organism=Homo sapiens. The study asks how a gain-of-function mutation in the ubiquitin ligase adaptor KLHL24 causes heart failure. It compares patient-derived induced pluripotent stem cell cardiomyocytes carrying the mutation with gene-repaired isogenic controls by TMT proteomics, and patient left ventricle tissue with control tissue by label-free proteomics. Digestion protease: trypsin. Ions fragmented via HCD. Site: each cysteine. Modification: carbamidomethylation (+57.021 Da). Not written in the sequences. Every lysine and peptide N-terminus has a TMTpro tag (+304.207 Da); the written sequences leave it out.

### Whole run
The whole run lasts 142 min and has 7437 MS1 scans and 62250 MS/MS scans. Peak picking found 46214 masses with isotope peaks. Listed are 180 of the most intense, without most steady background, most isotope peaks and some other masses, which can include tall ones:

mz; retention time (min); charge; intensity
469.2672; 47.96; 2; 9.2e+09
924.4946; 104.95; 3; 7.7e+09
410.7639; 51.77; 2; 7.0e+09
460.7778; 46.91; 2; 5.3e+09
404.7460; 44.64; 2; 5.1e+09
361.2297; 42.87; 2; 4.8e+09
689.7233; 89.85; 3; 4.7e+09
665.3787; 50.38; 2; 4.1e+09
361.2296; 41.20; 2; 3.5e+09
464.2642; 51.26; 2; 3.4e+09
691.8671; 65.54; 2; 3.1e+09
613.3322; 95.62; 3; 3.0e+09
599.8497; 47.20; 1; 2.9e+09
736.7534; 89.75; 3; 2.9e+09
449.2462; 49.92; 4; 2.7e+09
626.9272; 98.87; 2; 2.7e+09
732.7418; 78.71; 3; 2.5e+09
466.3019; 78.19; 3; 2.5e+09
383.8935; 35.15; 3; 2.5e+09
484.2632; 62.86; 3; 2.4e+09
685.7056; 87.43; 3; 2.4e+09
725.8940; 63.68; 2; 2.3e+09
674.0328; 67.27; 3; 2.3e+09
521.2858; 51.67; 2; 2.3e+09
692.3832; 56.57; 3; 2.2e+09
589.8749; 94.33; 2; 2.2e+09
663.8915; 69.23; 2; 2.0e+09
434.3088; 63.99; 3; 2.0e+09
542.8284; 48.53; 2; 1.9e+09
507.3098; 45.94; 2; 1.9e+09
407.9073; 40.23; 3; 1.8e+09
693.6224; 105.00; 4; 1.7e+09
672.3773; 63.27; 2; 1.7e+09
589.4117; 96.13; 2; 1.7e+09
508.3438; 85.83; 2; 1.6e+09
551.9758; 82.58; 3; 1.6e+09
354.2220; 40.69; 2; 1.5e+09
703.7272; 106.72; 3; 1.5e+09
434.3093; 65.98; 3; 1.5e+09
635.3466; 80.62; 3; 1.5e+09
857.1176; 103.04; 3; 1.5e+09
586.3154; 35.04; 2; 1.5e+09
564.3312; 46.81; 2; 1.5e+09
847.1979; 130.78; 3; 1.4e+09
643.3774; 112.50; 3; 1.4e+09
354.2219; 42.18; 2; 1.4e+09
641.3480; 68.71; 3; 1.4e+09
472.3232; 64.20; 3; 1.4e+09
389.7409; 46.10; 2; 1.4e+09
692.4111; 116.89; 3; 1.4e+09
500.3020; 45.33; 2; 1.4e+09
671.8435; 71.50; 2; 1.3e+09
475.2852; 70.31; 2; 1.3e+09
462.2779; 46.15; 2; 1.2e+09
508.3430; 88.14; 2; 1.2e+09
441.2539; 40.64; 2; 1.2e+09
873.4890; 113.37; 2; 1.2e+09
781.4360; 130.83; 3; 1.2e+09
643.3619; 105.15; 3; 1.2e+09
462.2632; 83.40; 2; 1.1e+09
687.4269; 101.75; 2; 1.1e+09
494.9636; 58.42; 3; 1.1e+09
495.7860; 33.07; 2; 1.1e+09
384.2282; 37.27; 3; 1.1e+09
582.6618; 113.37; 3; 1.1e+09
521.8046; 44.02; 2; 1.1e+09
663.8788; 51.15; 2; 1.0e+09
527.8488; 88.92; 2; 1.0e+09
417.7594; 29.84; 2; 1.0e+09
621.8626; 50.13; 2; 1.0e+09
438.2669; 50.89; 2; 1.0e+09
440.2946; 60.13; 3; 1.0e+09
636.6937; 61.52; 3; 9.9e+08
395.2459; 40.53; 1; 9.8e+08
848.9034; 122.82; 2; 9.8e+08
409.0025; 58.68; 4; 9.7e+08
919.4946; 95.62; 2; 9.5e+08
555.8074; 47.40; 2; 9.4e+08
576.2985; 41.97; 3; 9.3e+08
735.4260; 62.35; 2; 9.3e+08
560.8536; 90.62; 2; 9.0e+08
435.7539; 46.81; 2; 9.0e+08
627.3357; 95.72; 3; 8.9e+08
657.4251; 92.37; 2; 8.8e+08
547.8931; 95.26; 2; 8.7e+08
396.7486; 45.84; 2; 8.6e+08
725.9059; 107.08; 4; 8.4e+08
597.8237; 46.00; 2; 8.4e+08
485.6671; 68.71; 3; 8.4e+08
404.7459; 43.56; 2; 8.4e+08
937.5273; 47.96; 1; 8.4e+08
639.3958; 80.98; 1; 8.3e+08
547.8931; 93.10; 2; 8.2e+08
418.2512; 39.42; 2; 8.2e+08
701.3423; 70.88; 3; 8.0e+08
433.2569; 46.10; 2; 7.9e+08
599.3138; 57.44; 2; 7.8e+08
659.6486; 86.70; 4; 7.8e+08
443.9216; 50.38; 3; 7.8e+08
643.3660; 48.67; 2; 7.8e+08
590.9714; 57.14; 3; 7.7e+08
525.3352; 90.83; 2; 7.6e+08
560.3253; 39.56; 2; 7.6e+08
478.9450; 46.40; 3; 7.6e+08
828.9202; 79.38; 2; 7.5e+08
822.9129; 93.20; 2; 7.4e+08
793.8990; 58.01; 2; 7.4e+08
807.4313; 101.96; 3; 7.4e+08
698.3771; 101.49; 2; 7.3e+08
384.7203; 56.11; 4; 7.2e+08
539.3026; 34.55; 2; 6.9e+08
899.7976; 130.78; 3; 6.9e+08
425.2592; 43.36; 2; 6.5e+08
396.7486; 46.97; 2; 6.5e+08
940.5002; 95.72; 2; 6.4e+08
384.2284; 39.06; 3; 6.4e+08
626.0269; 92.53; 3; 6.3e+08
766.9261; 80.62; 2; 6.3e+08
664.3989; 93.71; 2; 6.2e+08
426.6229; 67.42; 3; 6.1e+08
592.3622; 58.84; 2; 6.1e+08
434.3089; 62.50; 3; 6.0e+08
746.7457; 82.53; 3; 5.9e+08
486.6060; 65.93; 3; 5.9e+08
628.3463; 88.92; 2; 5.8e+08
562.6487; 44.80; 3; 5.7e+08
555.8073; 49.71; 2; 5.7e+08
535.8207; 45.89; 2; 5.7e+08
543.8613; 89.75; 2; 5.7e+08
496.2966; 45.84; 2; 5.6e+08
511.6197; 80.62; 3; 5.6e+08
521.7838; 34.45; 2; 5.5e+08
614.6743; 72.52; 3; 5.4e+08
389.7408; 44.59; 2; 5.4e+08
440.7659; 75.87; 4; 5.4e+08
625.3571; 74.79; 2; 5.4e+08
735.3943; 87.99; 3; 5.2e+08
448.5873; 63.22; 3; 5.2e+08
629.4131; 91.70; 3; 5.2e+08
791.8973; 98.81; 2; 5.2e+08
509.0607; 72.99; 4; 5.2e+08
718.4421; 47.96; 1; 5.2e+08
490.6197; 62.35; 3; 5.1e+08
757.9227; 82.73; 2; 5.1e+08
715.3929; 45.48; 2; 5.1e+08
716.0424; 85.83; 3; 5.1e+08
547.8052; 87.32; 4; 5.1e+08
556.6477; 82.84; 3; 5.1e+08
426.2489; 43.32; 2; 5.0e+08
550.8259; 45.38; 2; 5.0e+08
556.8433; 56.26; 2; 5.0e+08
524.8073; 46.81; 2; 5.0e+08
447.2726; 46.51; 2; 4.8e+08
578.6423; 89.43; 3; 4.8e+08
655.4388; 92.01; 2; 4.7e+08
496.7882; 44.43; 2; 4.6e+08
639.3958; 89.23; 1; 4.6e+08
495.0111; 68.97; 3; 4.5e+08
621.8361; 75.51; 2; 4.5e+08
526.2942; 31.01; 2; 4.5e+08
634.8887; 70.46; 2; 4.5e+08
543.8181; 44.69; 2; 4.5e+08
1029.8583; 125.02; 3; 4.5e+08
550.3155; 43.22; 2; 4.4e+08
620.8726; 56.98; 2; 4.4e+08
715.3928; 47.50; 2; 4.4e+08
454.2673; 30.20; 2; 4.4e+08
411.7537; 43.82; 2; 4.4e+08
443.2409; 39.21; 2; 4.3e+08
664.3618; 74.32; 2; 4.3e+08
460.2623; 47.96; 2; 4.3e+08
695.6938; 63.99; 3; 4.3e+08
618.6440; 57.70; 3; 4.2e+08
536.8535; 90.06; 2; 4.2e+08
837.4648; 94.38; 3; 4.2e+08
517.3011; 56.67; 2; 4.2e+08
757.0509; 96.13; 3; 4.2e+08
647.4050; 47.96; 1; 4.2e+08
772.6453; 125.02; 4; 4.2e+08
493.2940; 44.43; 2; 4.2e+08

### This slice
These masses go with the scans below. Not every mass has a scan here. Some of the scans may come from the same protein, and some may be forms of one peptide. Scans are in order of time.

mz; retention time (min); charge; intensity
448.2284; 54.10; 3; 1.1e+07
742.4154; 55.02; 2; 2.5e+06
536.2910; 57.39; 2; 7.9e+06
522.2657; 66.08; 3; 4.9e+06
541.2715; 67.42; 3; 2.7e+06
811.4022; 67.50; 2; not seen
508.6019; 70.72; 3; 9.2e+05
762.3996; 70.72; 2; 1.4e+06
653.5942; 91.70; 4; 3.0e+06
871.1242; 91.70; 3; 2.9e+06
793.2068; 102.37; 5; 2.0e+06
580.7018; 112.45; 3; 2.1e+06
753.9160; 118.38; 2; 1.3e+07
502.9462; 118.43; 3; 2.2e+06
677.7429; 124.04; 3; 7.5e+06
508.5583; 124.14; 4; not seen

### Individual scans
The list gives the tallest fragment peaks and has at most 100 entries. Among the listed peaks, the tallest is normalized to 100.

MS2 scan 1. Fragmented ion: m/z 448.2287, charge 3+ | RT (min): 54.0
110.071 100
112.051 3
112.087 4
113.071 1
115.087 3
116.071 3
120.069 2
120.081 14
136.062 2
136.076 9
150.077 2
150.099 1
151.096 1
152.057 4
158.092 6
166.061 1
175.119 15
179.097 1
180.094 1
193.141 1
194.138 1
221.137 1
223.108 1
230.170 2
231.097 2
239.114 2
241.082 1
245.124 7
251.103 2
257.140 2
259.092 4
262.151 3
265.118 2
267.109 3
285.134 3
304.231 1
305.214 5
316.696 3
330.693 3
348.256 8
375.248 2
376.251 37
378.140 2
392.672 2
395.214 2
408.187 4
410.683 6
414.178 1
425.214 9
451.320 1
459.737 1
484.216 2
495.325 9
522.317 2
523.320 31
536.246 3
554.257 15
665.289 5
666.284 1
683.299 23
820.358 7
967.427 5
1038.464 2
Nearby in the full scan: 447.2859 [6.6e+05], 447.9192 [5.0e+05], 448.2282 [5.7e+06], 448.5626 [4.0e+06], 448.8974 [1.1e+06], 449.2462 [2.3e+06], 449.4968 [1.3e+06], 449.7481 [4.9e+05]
Candidate: AFHEEYSR - near certain, 99%
From: Ubiquitin carboxyl-terminal hydrolase 28 (USP28, Q96RU2)
Ions assigned: imm. H = 110.071, imm. R-NH3 = 112.087, imm. F = 120.081, imm. Y = 136.076, y1-NH3 = 158.092, y1 = 175.119, YS-CO internal = 223.108, EE-CO internal = 231.097, HE-CO internal = 239.114, EE-H2O internal = 241.082, y2-NH3 = 245.124, YS internal = 251.103, FH-CO internal = 257.140, EE internal = 259.092, y2 = 262.151, HE internal = 267.109, FH internal = 285.134, cleaved tag = 305.214, b3++ = 330.693, a1 = 348.256, b1 = 376.251, b4++ = 395.214, y3-NH3 = 408.187, y6++ = 410.683, FHE internal = 414.178, y3 = 425.214, b5++ = 459.737, y7++ = 484.216, a2 = 495.325, b2 = 523.320, y4-H2O = 536.246, y4 = 554.257, y5-H2O = 665.289, y5 = 683.299, y6 = 820.358, y7 = 967.427

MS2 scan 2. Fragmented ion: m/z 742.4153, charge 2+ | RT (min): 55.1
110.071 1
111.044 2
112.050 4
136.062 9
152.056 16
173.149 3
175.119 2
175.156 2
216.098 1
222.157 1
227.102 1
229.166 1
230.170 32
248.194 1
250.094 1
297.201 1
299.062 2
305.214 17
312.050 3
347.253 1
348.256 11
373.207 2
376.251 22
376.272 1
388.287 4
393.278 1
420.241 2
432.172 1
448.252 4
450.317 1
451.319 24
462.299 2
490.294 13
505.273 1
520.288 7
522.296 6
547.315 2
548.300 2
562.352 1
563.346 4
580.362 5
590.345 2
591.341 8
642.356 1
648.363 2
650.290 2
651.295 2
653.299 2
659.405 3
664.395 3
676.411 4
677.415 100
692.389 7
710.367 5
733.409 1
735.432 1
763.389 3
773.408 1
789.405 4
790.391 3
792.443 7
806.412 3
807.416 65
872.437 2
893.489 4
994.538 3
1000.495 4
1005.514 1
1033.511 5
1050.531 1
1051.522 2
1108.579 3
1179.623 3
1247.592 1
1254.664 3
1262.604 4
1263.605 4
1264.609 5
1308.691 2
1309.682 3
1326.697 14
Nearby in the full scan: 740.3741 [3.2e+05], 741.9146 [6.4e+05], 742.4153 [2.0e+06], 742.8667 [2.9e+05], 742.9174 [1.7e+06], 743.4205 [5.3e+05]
Candidate: ANTTDPEK - near certain, 99%
From: PI-PLC X domain-containing protein 3 (PLCXD3, Q63HM9)
Ions assigned: NT internal = 216.098, PE internal = 227.102, cleaved tag = 305.214, a1 = 348.256, b1 = 376.251, NTTD internal = 432.172, y1 = 451.319, a2 = 462.299, b2 = 490.294, y2-H2O = 562.352, a3 = 563.346, y2 = 580.362, b3 = 591.341, y3-H2O = 659.405, a4 = 664.395, y3 = 677.415, b4 = 692.389, precursor-H2O++ = 733.409, b5-H2O = 789.405, b5-NH3 = 790.391, y4 = 792.443, b5 = 807.416, y5 = 893.489, y6 = 994.538, a7 = 1005.514, b7 = 1033.511, y7 = 1108.579

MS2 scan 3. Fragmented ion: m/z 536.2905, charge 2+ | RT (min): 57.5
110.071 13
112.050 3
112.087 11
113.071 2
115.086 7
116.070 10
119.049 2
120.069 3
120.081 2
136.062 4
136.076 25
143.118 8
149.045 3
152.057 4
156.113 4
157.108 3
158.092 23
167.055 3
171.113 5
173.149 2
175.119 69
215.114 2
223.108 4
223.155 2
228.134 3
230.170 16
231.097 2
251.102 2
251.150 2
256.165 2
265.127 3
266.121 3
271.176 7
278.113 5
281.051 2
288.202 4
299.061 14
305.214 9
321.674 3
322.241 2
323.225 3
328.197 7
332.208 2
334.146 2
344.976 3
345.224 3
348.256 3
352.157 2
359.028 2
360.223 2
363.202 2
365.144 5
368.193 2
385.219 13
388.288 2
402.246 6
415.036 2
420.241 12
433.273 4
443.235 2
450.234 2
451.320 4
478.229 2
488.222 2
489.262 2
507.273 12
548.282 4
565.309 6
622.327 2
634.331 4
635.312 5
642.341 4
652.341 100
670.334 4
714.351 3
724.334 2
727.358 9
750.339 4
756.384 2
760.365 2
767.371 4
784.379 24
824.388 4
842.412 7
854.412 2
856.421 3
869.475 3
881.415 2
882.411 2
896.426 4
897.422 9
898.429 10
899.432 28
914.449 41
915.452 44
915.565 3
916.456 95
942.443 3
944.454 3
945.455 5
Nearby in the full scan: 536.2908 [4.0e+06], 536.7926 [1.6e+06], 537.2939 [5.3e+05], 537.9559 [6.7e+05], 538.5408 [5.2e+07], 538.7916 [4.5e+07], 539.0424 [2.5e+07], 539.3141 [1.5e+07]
Candidate: DSYGGLR - near certain, 99%
From: Ubiquitin carboxyl-terminal hydrolase 28 (USP28, Q96RU2)
Ions assigned: imm. R-NH3 = 112.087, imm. Y = 136.076, GL-CO internal = 143.118, y1-H2O = 157.108, y1-NH3 = 158.092, GL internal = 171.113, y1 = 175.119, SY-CO internal = 223.108, GGL internal = 228.134, SY internal = 251.102, y2-NH3 = 271.176, YGG internal = 278.113, y2 = 288.202, cleaved tag = 305.214, y3-NH3 = 328.197, y3 = 345.224, SYGG internal = 365.144, y4-NH3 = 385.219, y4 = 402.246, b1 = 420.241, b2-H2O = 489.262, b2 = 507.273, y5-NH3 = 548.282, y5 = 565.309, y6-H2O = 634.331, y6-NH3 = 635.312, a3 = 642.341, y6 = 652.341, b3 = 670.334, b4 = 727.358, a5 = 756.384, b5 = 784.379

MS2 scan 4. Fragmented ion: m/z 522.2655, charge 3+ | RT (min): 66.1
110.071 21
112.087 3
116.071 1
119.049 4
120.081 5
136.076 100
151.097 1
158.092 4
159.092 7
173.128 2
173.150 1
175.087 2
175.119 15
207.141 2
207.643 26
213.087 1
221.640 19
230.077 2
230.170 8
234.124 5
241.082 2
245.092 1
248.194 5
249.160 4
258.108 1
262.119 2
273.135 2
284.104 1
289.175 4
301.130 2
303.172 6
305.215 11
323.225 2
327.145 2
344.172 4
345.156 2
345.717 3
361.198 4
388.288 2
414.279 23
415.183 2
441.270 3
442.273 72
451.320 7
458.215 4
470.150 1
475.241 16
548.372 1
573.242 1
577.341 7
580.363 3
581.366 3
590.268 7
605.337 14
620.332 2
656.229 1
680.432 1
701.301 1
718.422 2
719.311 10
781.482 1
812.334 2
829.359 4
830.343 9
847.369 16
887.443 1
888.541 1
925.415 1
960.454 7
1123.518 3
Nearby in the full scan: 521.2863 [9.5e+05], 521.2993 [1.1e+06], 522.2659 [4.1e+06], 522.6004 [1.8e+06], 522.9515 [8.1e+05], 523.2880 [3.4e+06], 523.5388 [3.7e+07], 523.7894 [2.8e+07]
Candidate: HYIQEDNWR - near certain, 99%
From: Ubiquitin carboxyl-terminal hydrolase 28 (USP28, Q96RU2)
Ions assigned: imm. H = 110.071, imm. R-NH3 = 112.087, imm. Y = 136.076, y1-NH3 = 158.092, imm. W = 159.092, y1 = 175.119, b1++ = 221.640, DN internal = 230.077, QE internal = 258.108, NW-CO internal = 273.135, NW internal = 301.130, b2++ = 303.172, cleaved tag = 305.215, y2-NH3 = 344.172, y2 = 361.198, a1 = 414.279, y6-H2O++ = 415.183, b1 = 442.273, y3-NH3 = 458.215, y3 = 475.241, y4-NH3 = 573.242, a2 = 577.341, y4 = 590.268, b2 = 605.337, y5-H2O = 701.301, b3 = 718.422, y5 = 719.311, y6-H2O = 829.359, y6-NH3 = 830.343, y6 = 847.369, y7 = 960.454, y8 = 1123.518

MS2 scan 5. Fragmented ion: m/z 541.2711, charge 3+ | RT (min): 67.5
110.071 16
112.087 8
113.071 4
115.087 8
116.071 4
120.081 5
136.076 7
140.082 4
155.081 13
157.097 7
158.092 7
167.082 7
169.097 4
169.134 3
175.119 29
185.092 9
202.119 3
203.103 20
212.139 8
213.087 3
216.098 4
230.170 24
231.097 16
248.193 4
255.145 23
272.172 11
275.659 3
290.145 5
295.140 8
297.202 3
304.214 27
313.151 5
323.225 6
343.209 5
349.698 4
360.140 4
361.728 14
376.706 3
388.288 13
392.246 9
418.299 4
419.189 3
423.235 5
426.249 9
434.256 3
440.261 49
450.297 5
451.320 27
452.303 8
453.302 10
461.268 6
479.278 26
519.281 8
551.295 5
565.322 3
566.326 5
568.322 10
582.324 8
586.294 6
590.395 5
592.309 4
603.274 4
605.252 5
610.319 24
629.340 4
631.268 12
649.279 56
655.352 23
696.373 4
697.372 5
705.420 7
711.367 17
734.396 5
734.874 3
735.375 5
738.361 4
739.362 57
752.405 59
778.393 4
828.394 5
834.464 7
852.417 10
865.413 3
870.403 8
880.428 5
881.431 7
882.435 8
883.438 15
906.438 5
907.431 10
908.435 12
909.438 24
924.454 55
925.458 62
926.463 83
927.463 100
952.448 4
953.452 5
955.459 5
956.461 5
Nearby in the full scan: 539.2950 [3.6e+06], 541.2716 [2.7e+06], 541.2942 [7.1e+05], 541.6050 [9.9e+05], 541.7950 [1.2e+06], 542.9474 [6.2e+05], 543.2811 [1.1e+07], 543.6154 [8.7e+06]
Candidate: SSMEMPSQPAPR - near certain, 99%
From: Ubiquitin carboxyl-terminal hydrolase 28 (USP28, Q96RU2)
Ions assigned: imm. R-NH3 = 112.087, y1-NH3 = 158.092, y1 = 175.119, y2-NH3 = 255.145, y2 = 272.172, PSQ-H2O internal = 295.140, PSQ internal = 313.151, y3 = 343.209, y7++ = 376.706, b1 = 392.246, y4-NH3 = 423.235, y4 = 440.261, b2-H2O = 461.268, b2 = 479.278, y5-NH3 = 551.295, y5 = 568.322, a3 = 582.324, b3-H2O = 592.309, b3 = 610.319, y6 = 655.352, a4 = 711.367, y7-H2O = 734.396, y7-NH3 = 735.375, b4 = 739.362, y7 = 752.405, b5 = 870.403, y8 = 883.438

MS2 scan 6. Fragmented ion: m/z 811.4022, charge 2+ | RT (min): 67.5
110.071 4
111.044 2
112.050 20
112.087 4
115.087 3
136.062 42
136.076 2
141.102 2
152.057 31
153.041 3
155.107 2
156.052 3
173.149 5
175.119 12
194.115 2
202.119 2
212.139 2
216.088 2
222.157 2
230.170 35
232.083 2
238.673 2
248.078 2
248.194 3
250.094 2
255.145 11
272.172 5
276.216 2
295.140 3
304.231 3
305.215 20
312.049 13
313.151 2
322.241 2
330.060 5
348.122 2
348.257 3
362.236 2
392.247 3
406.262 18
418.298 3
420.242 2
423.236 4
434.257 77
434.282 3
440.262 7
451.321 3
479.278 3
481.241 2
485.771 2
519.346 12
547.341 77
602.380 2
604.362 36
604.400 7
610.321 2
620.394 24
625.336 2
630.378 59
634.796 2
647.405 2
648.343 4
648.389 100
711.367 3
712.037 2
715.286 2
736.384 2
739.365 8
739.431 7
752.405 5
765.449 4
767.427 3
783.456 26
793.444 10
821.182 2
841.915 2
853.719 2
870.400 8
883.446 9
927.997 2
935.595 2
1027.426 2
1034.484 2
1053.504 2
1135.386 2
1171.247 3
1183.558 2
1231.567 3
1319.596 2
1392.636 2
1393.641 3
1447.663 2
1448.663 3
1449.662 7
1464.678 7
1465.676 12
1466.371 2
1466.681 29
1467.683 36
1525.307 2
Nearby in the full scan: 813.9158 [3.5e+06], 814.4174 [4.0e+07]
Same neutral mass as scan 5, in a different charge state and at about the same time. Shared peaks include scan 5's b3, b4, b5, y1, y2, y4, y7 and y8.
Candidate: SSMEMPSQPAPR - very likely, 90%
From: Ubiquitin carboxyl-terminal hydrolase 28 (USP28, Q96RU2)
Ions assigned: imm. R-NH3 = 112.087, y1 = 175.119, y2-NH3 = 255.145, y2 = 272.172, cleaved tag = 305.215, b1 = 392.247, y4-NH3 = 423.236, y4 = 440.262, b2 = 479.278, b3 = 610.321, a4 = 711.367, b4 = 739.365, y7 = 752.405, b5 = 870.400, y8 = 883.446

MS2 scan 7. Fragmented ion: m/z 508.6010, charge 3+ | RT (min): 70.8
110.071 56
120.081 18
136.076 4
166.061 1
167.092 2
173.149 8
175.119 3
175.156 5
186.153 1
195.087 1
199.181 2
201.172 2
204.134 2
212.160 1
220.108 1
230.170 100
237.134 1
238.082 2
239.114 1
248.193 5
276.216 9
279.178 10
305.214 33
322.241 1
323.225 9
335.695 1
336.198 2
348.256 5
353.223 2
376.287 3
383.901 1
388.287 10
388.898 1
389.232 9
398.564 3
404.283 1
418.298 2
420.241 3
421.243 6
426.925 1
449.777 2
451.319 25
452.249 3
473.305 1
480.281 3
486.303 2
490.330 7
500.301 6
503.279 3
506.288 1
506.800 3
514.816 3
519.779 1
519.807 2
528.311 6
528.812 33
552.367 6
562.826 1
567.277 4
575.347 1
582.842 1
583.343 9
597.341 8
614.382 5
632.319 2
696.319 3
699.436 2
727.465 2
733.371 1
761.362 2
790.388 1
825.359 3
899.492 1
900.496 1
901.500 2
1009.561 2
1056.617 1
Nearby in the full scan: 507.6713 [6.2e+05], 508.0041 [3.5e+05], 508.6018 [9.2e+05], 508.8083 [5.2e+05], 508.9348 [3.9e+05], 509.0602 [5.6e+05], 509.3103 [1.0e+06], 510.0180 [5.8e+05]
Candidate: M[Oxidation]DEEFTK - very likely, 90%
From: Eukaryotic translation initiation factor 3 subunit C-like protein (EIF3CL, B5ME19) (or a close relative)
Ions assigned: imm. F = 120.081, cleaved tag = 305.214, y1 = 451.319, b1 = 452.249, b2-CH4SO = 503.279, y2 = 552.367, b2 = 567.277, b3-CH4SO = 632.319, b3 = 696.319, y3 = 699.436, b4-CH4SO = 761.362, b4 = 825.359

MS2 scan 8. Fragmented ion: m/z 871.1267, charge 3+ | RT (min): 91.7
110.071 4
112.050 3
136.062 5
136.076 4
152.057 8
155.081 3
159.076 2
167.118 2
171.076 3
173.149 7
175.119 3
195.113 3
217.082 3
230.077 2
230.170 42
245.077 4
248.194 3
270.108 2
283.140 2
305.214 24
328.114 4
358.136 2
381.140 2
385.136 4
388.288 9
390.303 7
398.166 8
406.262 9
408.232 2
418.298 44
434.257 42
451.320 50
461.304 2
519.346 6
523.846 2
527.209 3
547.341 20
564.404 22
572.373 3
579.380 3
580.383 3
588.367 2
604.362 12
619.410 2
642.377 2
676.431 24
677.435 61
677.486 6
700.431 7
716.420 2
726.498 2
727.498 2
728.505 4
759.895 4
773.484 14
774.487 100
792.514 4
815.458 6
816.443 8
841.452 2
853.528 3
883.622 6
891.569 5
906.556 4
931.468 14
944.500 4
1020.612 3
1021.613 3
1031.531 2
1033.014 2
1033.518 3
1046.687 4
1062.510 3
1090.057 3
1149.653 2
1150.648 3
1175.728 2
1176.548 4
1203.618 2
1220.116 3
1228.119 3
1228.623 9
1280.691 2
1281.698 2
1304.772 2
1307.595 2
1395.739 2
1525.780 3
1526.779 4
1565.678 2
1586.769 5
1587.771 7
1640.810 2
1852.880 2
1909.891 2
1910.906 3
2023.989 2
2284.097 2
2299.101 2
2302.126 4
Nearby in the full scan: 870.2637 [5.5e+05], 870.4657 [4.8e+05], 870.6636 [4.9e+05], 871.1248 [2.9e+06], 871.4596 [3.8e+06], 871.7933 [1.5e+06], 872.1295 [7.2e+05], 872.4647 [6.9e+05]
Candidate: EIGPDDMNMEEYKK - near certain, 99%
From: Ubiquitin carboxyl-terminal hydrolase 28 (USP28, Q96RU2)
Ions assigned: imm. Y = 136.076, GPD internal = 270.108, cleaved tag = 305.214, PDD internal = 328.114, GPDD internal = 385.136, a1 = 406.262, b1 = 434.257, y1 = 451.320, a2 = 519.346, y3++ = 523.846, b2 = 547.341, y4++ = 588.367, b3 = 604.362, b5 = 816.443, y2 = 883.622, b6 = 931.468, y12++ = 1033.014, y12++ isotope = 1033.518, y3 = 1046.687, b7 = 1062.510, y4 = 1175.728, b8 = 1176.548, y5 = 1304.772, b9 = 1307.595, b11 = 1565.678

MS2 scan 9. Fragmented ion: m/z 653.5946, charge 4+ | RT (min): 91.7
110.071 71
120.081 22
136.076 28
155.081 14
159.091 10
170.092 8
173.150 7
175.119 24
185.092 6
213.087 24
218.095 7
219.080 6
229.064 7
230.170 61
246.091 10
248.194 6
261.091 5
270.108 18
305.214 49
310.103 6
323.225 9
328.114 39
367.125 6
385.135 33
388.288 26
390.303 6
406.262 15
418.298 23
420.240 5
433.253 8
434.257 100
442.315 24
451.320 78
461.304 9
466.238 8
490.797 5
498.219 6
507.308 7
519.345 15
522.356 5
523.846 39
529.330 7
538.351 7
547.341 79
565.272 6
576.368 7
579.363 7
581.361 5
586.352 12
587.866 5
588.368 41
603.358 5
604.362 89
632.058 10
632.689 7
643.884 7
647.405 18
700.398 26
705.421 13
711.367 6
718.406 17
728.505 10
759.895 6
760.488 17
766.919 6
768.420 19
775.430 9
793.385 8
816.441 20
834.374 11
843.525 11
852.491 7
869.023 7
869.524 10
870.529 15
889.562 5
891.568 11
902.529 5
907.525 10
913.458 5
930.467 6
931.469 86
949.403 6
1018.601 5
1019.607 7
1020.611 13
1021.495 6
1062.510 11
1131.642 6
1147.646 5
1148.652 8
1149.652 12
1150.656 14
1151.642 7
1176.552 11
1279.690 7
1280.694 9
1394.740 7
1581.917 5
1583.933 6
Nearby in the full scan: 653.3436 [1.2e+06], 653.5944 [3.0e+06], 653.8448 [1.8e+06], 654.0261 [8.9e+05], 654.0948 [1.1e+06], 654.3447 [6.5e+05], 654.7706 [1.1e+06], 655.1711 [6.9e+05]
Same neutral mass as scan 8, at another charge and at about the same time. The peaks in common include that scan's b3, b5, b6, b7, b8, y1, y3++ and y4++.
Candidate: EIGPDDMNMEEYKK - near certain, 99%
From: Ubiquitin carboxyl-terminal hydrolase 28 (USP28, Q96RU2)
Ions assigned: imm. Y = 136.076, GP internal = 155.081, PD-CO internal = 185.092, PD internal = 213.087, MN-CO internal = 218.095, MN internal = 246.091, ME internal = 261.091, GPD internal = 270.108, cleaved tag = 305.214, PDD internal = 328.114, GPDD internal = 385.135, a1 = 406.262, b1 = 434.257, y2++ = 442.315, y1 = 451.320, a2 = 519.345, y3++ = 523.846, b2-H2O = 529.330, b2 = 547.341, a3 = 576.368, y4-H2O++ = 579.363, b3-H2O = 586.352, y4++ = 588.368, b3 = 604.362, y5-H2O++ = 643.884, y6++ = 718.406, y7-NH3++ = 766.919, y7++ = 775.430, b5 = 816.441, b6-H2O = 913.458, b6 = 931.469, b7 = 1062.510, b8 = 1176.552

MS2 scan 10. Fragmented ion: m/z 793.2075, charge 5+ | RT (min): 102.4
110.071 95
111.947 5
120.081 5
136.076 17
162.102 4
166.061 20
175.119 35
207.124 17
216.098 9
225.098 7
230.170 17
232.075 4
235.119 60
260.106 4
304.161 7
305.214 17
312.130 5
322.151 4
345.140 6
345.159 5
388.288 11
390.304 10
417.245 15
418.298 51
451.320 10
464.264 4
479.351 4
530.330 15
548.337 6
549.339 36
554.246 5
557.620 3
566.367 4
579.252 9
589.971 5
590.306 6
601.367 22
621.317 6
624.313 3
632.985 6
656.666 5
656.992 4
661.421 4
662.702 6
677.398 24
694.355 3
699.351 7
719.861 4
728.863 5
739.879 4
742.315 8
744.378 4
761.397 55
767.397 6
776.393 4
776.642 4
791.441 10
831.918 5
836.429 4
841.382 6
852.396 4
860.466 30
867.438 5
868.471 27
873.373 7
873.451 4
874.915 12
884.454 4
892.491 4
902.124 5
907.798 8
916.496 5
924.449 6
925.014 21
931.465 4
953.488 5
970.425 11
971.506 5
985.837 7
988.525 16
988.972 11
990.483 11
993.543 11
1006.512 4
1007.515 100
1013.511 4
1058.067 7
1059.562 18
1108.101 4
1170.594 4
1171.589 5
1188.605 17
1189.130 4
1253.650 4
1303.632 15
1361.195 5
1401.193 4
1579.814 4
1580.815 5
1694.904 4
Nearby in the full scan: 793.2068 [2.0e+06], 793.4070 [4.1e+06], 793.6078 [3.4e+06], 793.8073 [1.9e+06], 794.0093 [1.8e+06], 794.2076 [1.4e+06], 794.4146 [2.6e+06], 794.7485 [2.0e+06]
Candidate: IMQNTDPHSQEYVEHLKDEAQVCAIIER - near certain, 99%
From: Eukaryotic translation initiation factor 3 subunit C-like protein (EIF3CL, B5ME19) (or a close relative)
Ions assigned: imm. H = 110.071, imm. Y = 136.076, y1 = 175.119, PH-CO internal = 207.124, NT internal = 216.098, HS internal = 225.098, CA internal = 232.075, PH internal = 235.119, MQ internal = 260.106, y2 = 304.161, cleaved tag = 305.214, PHS internal = 322.151, SQE internal = 345.140, CAI internal = 345.159, a1 = 390.304, y3 = 417.245, b1 = 418.298, y4 = 530.330, KD internal = 548.337, b2 = 549.339, PHSQE internal = 579.252, y5 = 601.367, b8++ = 621.317, LKD internal = 661.421, y14+++ = 662.702, b3 = 677.398, b10-H2O++ = 719.861, b10++ = 728.863, PHSQEY internal = 742.315, y6-NH3 = 744.378, y6 = 761.397, b4 = 791.441, y7 = 860.466, y12++ = 868.471, b12++ = 874.915, b5 = 892.491, y20+++ = 907.798, y13-NH3++ = 916.496, b13++ = 924.449, y13++ = 925.014, y21+++ = 953.488, y8-NH3 = 971.506, y22+++ = 985.837, y8 = 988.525, b14++ = 988.972, b6-NH3 = 990.483, y14++ = 993.543, b6 = 1007.515, y15++ = 1058.067, y9 = 1059.562, y10-H2O = 1170.594, y10-H2O isotope = 1171.589, y10 = 1188.605, y17++ = 1189.130, y18++ = 1253.650, y11 = 1303.632, y20++ = 1361.195

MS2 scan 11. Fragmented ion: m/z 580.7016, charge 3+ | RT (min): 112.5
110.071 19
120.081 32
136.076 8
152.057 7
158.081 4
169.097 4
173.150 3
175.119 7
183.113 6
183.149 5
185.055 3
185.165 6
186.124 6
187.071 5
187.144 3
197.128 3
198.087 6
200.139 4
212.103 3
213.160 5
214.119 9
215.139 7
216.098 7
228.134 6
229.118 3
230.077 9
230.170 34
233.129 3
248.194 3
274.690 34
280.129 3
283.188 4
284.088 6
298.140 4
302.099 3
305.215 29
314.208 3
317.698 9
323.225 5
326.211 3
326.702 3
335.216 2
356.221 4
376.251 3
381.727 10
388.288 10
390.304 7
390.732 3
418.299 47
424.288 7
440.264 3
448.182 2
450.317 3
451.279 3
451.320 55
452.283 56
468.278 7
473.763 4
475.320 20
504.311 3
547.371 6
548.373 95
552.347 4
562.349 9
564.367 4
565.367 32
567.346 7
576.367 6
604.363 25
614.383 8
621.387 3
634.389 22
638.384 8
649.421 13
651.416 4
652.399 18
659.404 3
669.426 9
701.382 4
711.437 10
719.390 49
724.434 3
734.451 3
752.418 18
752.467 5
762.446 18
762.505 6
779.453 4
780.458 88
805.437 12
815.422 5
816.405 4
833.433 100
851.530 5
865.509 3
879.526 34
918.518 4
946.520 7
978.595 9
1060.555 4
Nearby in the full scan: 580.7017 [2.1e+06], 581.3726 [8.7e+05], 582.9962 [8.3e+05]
Candidate: FISQVVLTPK - near certain, 99%
From: PI-PLC X domain-containing protein 3 (PLCXD3, Q63HM9)
Ions assigned: imm. F = 120.081, VL-CO internal = 185.165, LT-CO internal = 187.144, LT-H2O internal = 197.128, SQ-H2O internal = 198.087, QV-CO internal = 200.139, VL internal = 213.160, LT internal = 215.139, SQ internal = 216.098, QV internal = 228.134, y2++ = 274.690, cleaved tag = 305.215, VLT internal = 314.208, a1 = 424.288, y1 = 451.320, b1 = 452.283, y2 = 548.373, b2 = 565.367, b3-H2O = 634.389, y3 = 649.421, b3 = 652.399, a4 = 752.467, b4-H2O = 762.446, y4 = 762.505, b4 = 780.458, a5 = 851.530, b5 = 879.526, b6 = 978.595

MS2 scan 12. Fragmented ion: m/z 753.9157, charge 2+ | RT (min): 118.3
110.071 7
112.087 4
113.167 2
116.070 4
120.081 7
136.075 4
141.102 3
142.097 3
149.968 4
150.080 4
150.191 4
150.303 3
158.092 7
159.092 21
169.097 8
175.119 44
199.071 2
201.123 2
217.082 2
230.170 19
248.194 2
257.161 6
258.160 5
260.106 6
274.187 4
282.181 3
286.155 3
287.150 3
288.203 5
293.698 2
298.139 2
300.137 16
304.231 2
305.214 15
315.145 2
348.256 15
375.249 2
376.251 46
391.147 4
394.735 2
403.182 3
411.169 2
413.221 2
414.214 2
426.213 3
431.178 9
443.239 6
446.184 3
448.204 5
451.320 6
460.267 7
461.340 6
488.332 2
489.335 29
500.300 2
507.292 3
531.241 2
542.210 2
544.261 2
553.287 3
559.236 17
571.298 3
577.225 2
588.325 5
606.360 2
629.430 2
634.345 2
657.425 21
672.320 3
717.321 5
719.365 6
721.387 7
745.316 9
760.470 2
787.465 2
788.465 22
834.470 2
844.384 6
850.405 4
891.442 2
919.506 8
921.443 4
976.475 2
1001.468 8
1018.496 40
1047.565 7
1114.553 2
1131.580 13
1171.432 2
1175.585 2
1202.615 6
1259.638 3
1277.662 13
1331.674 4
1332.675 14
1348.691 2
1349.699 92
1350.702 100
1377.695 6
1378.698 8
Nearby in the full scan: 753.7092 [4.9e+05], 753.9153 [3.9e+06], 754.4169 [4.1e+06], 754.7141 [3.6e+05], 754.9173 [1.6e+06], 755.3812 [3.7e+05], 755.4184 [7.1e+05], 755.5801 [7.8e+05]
Candidate: ALPAMMQWVR - near certain, 99%
From: PI-PLC X domain-containing protein 3 (PLCXD3, Q63HM9)
Ions assigned: imm. R-NH3 = 112.087, y1-NH3 = 158.092, imm. W = 159.092, y1 = 175.119, y2-NH3 = 257.161, y2 = 274.187, LPA internal = 282.181, PAM internal = 300.137, cleaved tag = 305.214, a1 = 348.256, b1 = 376.251, MMQ internal = 391.147, LPAM internal = 413.221, QWV internal = 414.214, PAMM internal = 431.178, y3-NH3 = 443.239, MQW internal = 446.184, y3 = 460.267, a2 = 461.340, b2 = 489.335, PAMMQ internal = 559.236, y4-NH3 = 571.298, MMQW internal = 577.225, y4 = 588.325, a4 = 629.430, b4 = 657.425, y5 = 719.365, PAMMQW internal = 745.316, a5 = 760.470, b5 = 788.465, y6 = 850.405, b6 = 919.506, y7 = 921.443, y8-NH3 = 1001.468, y8 = 1018.496, b7 = 1047.565, y9-NH3 = 1114.553, y9 = 1131.580

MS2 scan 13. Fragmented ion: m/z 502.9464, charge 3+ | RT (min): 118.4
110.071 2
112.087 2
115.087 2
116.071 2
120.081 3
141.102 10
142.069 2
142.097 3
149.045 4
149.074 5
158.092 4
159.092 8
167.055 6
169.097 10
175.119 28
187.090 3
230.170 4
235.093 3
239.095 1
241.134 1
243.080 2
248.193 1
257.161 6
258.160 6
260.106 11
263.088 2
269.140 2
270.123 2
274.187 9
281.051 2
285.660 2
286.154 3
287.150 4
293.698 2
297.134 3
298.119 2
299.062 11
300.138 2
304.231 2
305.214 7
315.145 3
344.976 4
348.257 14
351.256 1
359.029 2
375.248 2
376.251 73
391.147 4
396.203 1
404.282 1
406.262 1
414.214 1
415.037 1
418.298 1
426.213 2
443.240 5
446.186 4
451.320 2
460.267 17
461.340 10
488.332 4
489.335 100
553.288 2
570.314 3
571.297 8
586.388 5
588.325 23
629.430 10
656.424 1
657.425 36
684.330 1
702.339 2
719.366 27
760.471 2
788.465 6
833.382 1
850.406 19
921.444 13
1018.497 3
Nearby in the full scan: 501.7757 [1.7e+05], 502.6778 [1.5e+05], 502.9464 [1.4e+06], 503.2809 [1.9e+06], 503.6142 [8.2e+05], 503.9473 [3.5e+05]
Same neutral mass as scan 12, in a different charge state and at about the same time. Shared peaks include that scan's y1, y2, y3, y4, y5, y6, y7 and y8.
Candidate: ALPAMMQWVR - near certain, 99%
From: PI-PLC X domain-containing protein 3 (PLCXD3, Q63HM9)
Ions assigned: imm. R-NH3 = 112.087, PA-CO internal = 141.102, y1-NH3 = 158.092, imm. W = 159.092, PA internal = 169.097, y1 = 175.119, MM-CO internal = 235.093, y2-NH3 = 257.161, MQ internal = 260.106, MM internal = 263.088, y2 = 274.187, y4-NH3++ = 286.154, QW-CO internal = 287.150, PAM internal = 300.138, cleaved tag = 305.214, QW internal = 315.145, a1 = 348.257, b1 = 376.251, MMQ internal = 391.147, QWV internal = 414.214, y3-NH3 = 443.240, MQW internal = 446.186, y3 = 460.267, a2 = 461.340, b2 = 489.335, y4-H2O = 570.314, y4-NH3 = 571.297, b3 = 586.388, y4 = 588.325, a4 = 629.430, b4 = 657.425, y5-NH3 = 702.339, y5 = 719.366, a5 = 760.471, b5 = 788.465, y6-NH3 = 833.382, y6 = 850.406, y7 = 921.444, y8 = 1018.497

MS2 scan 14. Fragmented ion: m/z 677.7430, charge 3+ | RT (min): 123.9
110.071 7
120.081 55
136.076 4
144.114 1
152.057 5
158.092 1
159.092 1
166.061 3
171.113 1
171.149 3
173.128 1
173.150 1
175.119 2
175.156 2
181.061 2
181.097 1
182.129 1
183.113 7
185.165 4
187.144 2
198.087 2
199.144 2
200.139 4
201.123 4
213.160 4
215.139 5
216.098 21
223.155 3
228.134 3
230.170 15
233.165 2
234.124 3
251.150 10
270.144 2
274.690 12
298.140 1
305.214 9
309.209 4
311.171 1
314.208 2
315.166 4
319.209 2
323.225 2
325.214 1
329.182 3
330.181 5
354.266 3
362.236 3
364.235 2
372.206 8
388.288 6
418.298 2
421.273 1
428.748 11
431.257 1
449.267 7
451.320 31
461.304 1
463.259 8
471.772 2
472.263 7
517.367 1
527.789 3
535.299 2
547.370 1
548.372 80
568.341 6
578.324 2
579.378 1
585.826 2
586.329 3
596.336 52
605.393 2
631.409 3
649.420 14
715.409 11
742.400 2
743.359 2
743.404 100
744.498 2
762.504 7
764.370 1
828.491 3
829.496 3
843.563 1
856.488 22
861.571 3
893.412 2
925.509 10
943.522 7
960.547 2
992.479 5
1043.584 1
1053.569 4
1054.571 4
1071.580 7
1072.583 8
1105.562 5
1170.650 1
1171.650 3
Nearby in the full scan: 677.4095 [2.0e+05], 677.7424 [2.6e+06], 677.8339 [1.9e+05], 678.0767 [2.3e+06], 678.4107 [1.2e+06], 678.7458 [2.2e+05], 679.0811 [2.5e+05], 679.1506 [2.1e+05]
Relative to scan 11, the neutral mass is about 291.12 Da heavier. The peaks in common include that scan's y1, y2, y2++, y3 and y4. Moved by the same mass: that scan's b1 to 743.404 (b4 here), b2 to 856.488 (b5 here), b3 to 943.522 (b6 here), b4 to 1071.580 (b7 here), b5 to 1170.650 (b8 here).
Candidate: GSFFISQVVLTPK - near certain, 99%
From: PI-PLC X domain-containing protein 3 (PLCXD3, Q63HM9)
Ions assigned: imm. F = 120.081, VV-CO internal = 171.149, IS-CO internal = 173.128, IS-H2O internal = 183.113, VL-CO internal = 185.165, LT-CO internal = 187.144, SQ-H2O internal = 198.087, VV internal = 199.144, QV-CO internal = 200.139, IS internal = 201.123, VL internal = 213.160, LT internal = 215.139, SQ internal = 216.098, QV internal = 228.134, y2++ = 274.690, cleaved tag = 305.214, ISQ-H2O internal = 311.171, VLT internal = 314.208, SQV internal = 315.166, y3++ = 325.214, ISQ internal = 329.182, b1 = 362.236, a2 = 421.273, b2-H2O = 431.257, b2 = 449.267, y1 = 451.320, y2 = 548.372, a3 = 568.341, b3-H2O = 578.324, b3 = 596.336, y3-H2O = 631.409, y3 = 649.420, a4 = 715.409, b4 = 743.404, y4-H2O = 744.498, y4 = 762.504, a5 = 828.491, a5 isotope = 829.496, y5-H2O = 843.563, b5 = 856.488, y5 = 861.571, b6-H2O = 925.509, b6 = 943.522, a7 = 1043.584, b7-H2O = 1053.569, b7-H2O isotope = 1054.571, b7 = 1071.580, b7 isotope = 1072.583, b8 = 1170.650

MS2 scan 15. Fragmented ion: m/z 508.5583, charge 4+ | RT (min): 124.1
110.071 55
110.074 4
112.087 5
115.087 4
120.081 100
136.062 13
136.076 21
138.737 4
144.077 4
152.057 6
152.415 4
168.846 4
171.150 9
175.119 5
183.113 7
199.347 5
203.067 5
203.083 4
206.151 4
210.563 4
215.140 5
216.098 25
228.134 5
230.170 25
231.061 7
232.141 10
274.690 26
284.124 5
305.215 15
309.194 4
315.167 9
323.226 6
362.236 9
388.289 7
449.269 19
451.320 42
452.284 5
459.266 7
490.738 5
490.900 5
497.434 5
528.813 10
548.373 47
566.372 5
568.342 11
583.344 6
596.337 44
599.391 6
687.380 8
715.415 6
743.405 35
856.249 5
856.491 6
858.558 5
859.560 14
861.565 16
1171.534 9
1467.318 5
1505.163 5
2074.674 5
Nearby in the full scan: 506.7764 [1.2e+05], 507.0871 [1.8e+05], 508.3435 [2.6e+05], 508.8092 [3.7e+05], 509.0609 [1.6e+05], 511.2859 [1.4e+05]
Same neutral mass as scan 14, in a different charge state and at about the same time. The peaks in common include that scan's b2, b3, b4, b5, y1, y2, y2++ and y5.
Candidate: GSFFISQVVLTPK - near certain, 99%
From: PI-PLC X domain-containing protein 3 (PLCXD3, Q63HM9)
Ions assigned: imm. F = 120.081, LT internal = 215.140, SQ internal = 216.098, QV internal = 228.134, y2++ = 274.690, cleaved tag = 305.215, SQV internal = 315.167, b1 = 362.236, b2 = 449.269, y1 = 451.320, y2 = 548.373, a3 = 568.342, b3 = 596.337, a4 = 715.415, b4 = 743.405, b5 = 856.491, y5 = 861.565

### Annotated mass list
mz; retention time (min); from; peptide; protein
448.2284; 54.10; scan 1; AFHEEYSR; USP28
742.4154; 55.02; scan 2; ANTTDPEK; PLCXD3
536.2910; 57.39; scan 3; DSYGGLR; USP28
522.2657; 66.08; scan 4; HYIQEDNWR; USP28
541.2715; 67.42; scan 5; SSMEMPSQPAPR; USP28
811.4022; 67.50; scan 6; SSMEMPSQPAPR; USP28
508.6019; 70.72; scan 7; M[Oxidation]DEEFTK; EIF3CL (or a close relative)
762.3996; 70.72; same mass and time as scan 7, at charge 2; M[Oxidation]DEEFTK; EIF3CL (or a close relative)
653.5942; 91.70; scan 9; EIGPDDMNMEEYKK; USP28
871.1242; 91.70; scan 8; EIGPDDMNMEEYKK; USP28
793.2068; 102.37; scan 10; IMQNTDPHSQEYVEHLKDEAQVCAIIER; EIF3CL (or a close relative)
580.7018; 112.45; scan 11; FISQVVLTPK; PLCXD3
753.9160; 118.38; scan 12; ALPAMMQWVR; PLCXD3
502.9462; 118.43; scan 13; ALPAMMQWVR; PLCXD3
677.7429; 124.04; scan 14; GSFFISQVVLTPK; PLCXD3
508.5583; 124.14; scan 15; GSFFISQVVLTPK; PLCXD3

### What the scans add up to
- Scans 1, 3, 4, 5, 6, 8 and 9: 5 peptides of Ubiquitin carboxyl-terminal hydrolase 28 (USP28, Q96RU2). These scans cover residues 520-531, 632-638, 679-687, 801-808 and 874-887 of its 1077 residues.
- Scans 2, 11, 12, 13, 14 and 15: 4 peptides of PI-PLC X domain-containing protein 3 (PLCXD3, Q63HM9). These scans cover residues 217-224, 240-252 and 272-281 of its 321 residues.
- Scans 7 and 10: 2 peptides of Eukaryotic translation initiation factor 3 subunit C-like protein (EIF3CL, B5ME19). These scans cover residues 452-486 of its 914 residues. Each could also come from a close relative.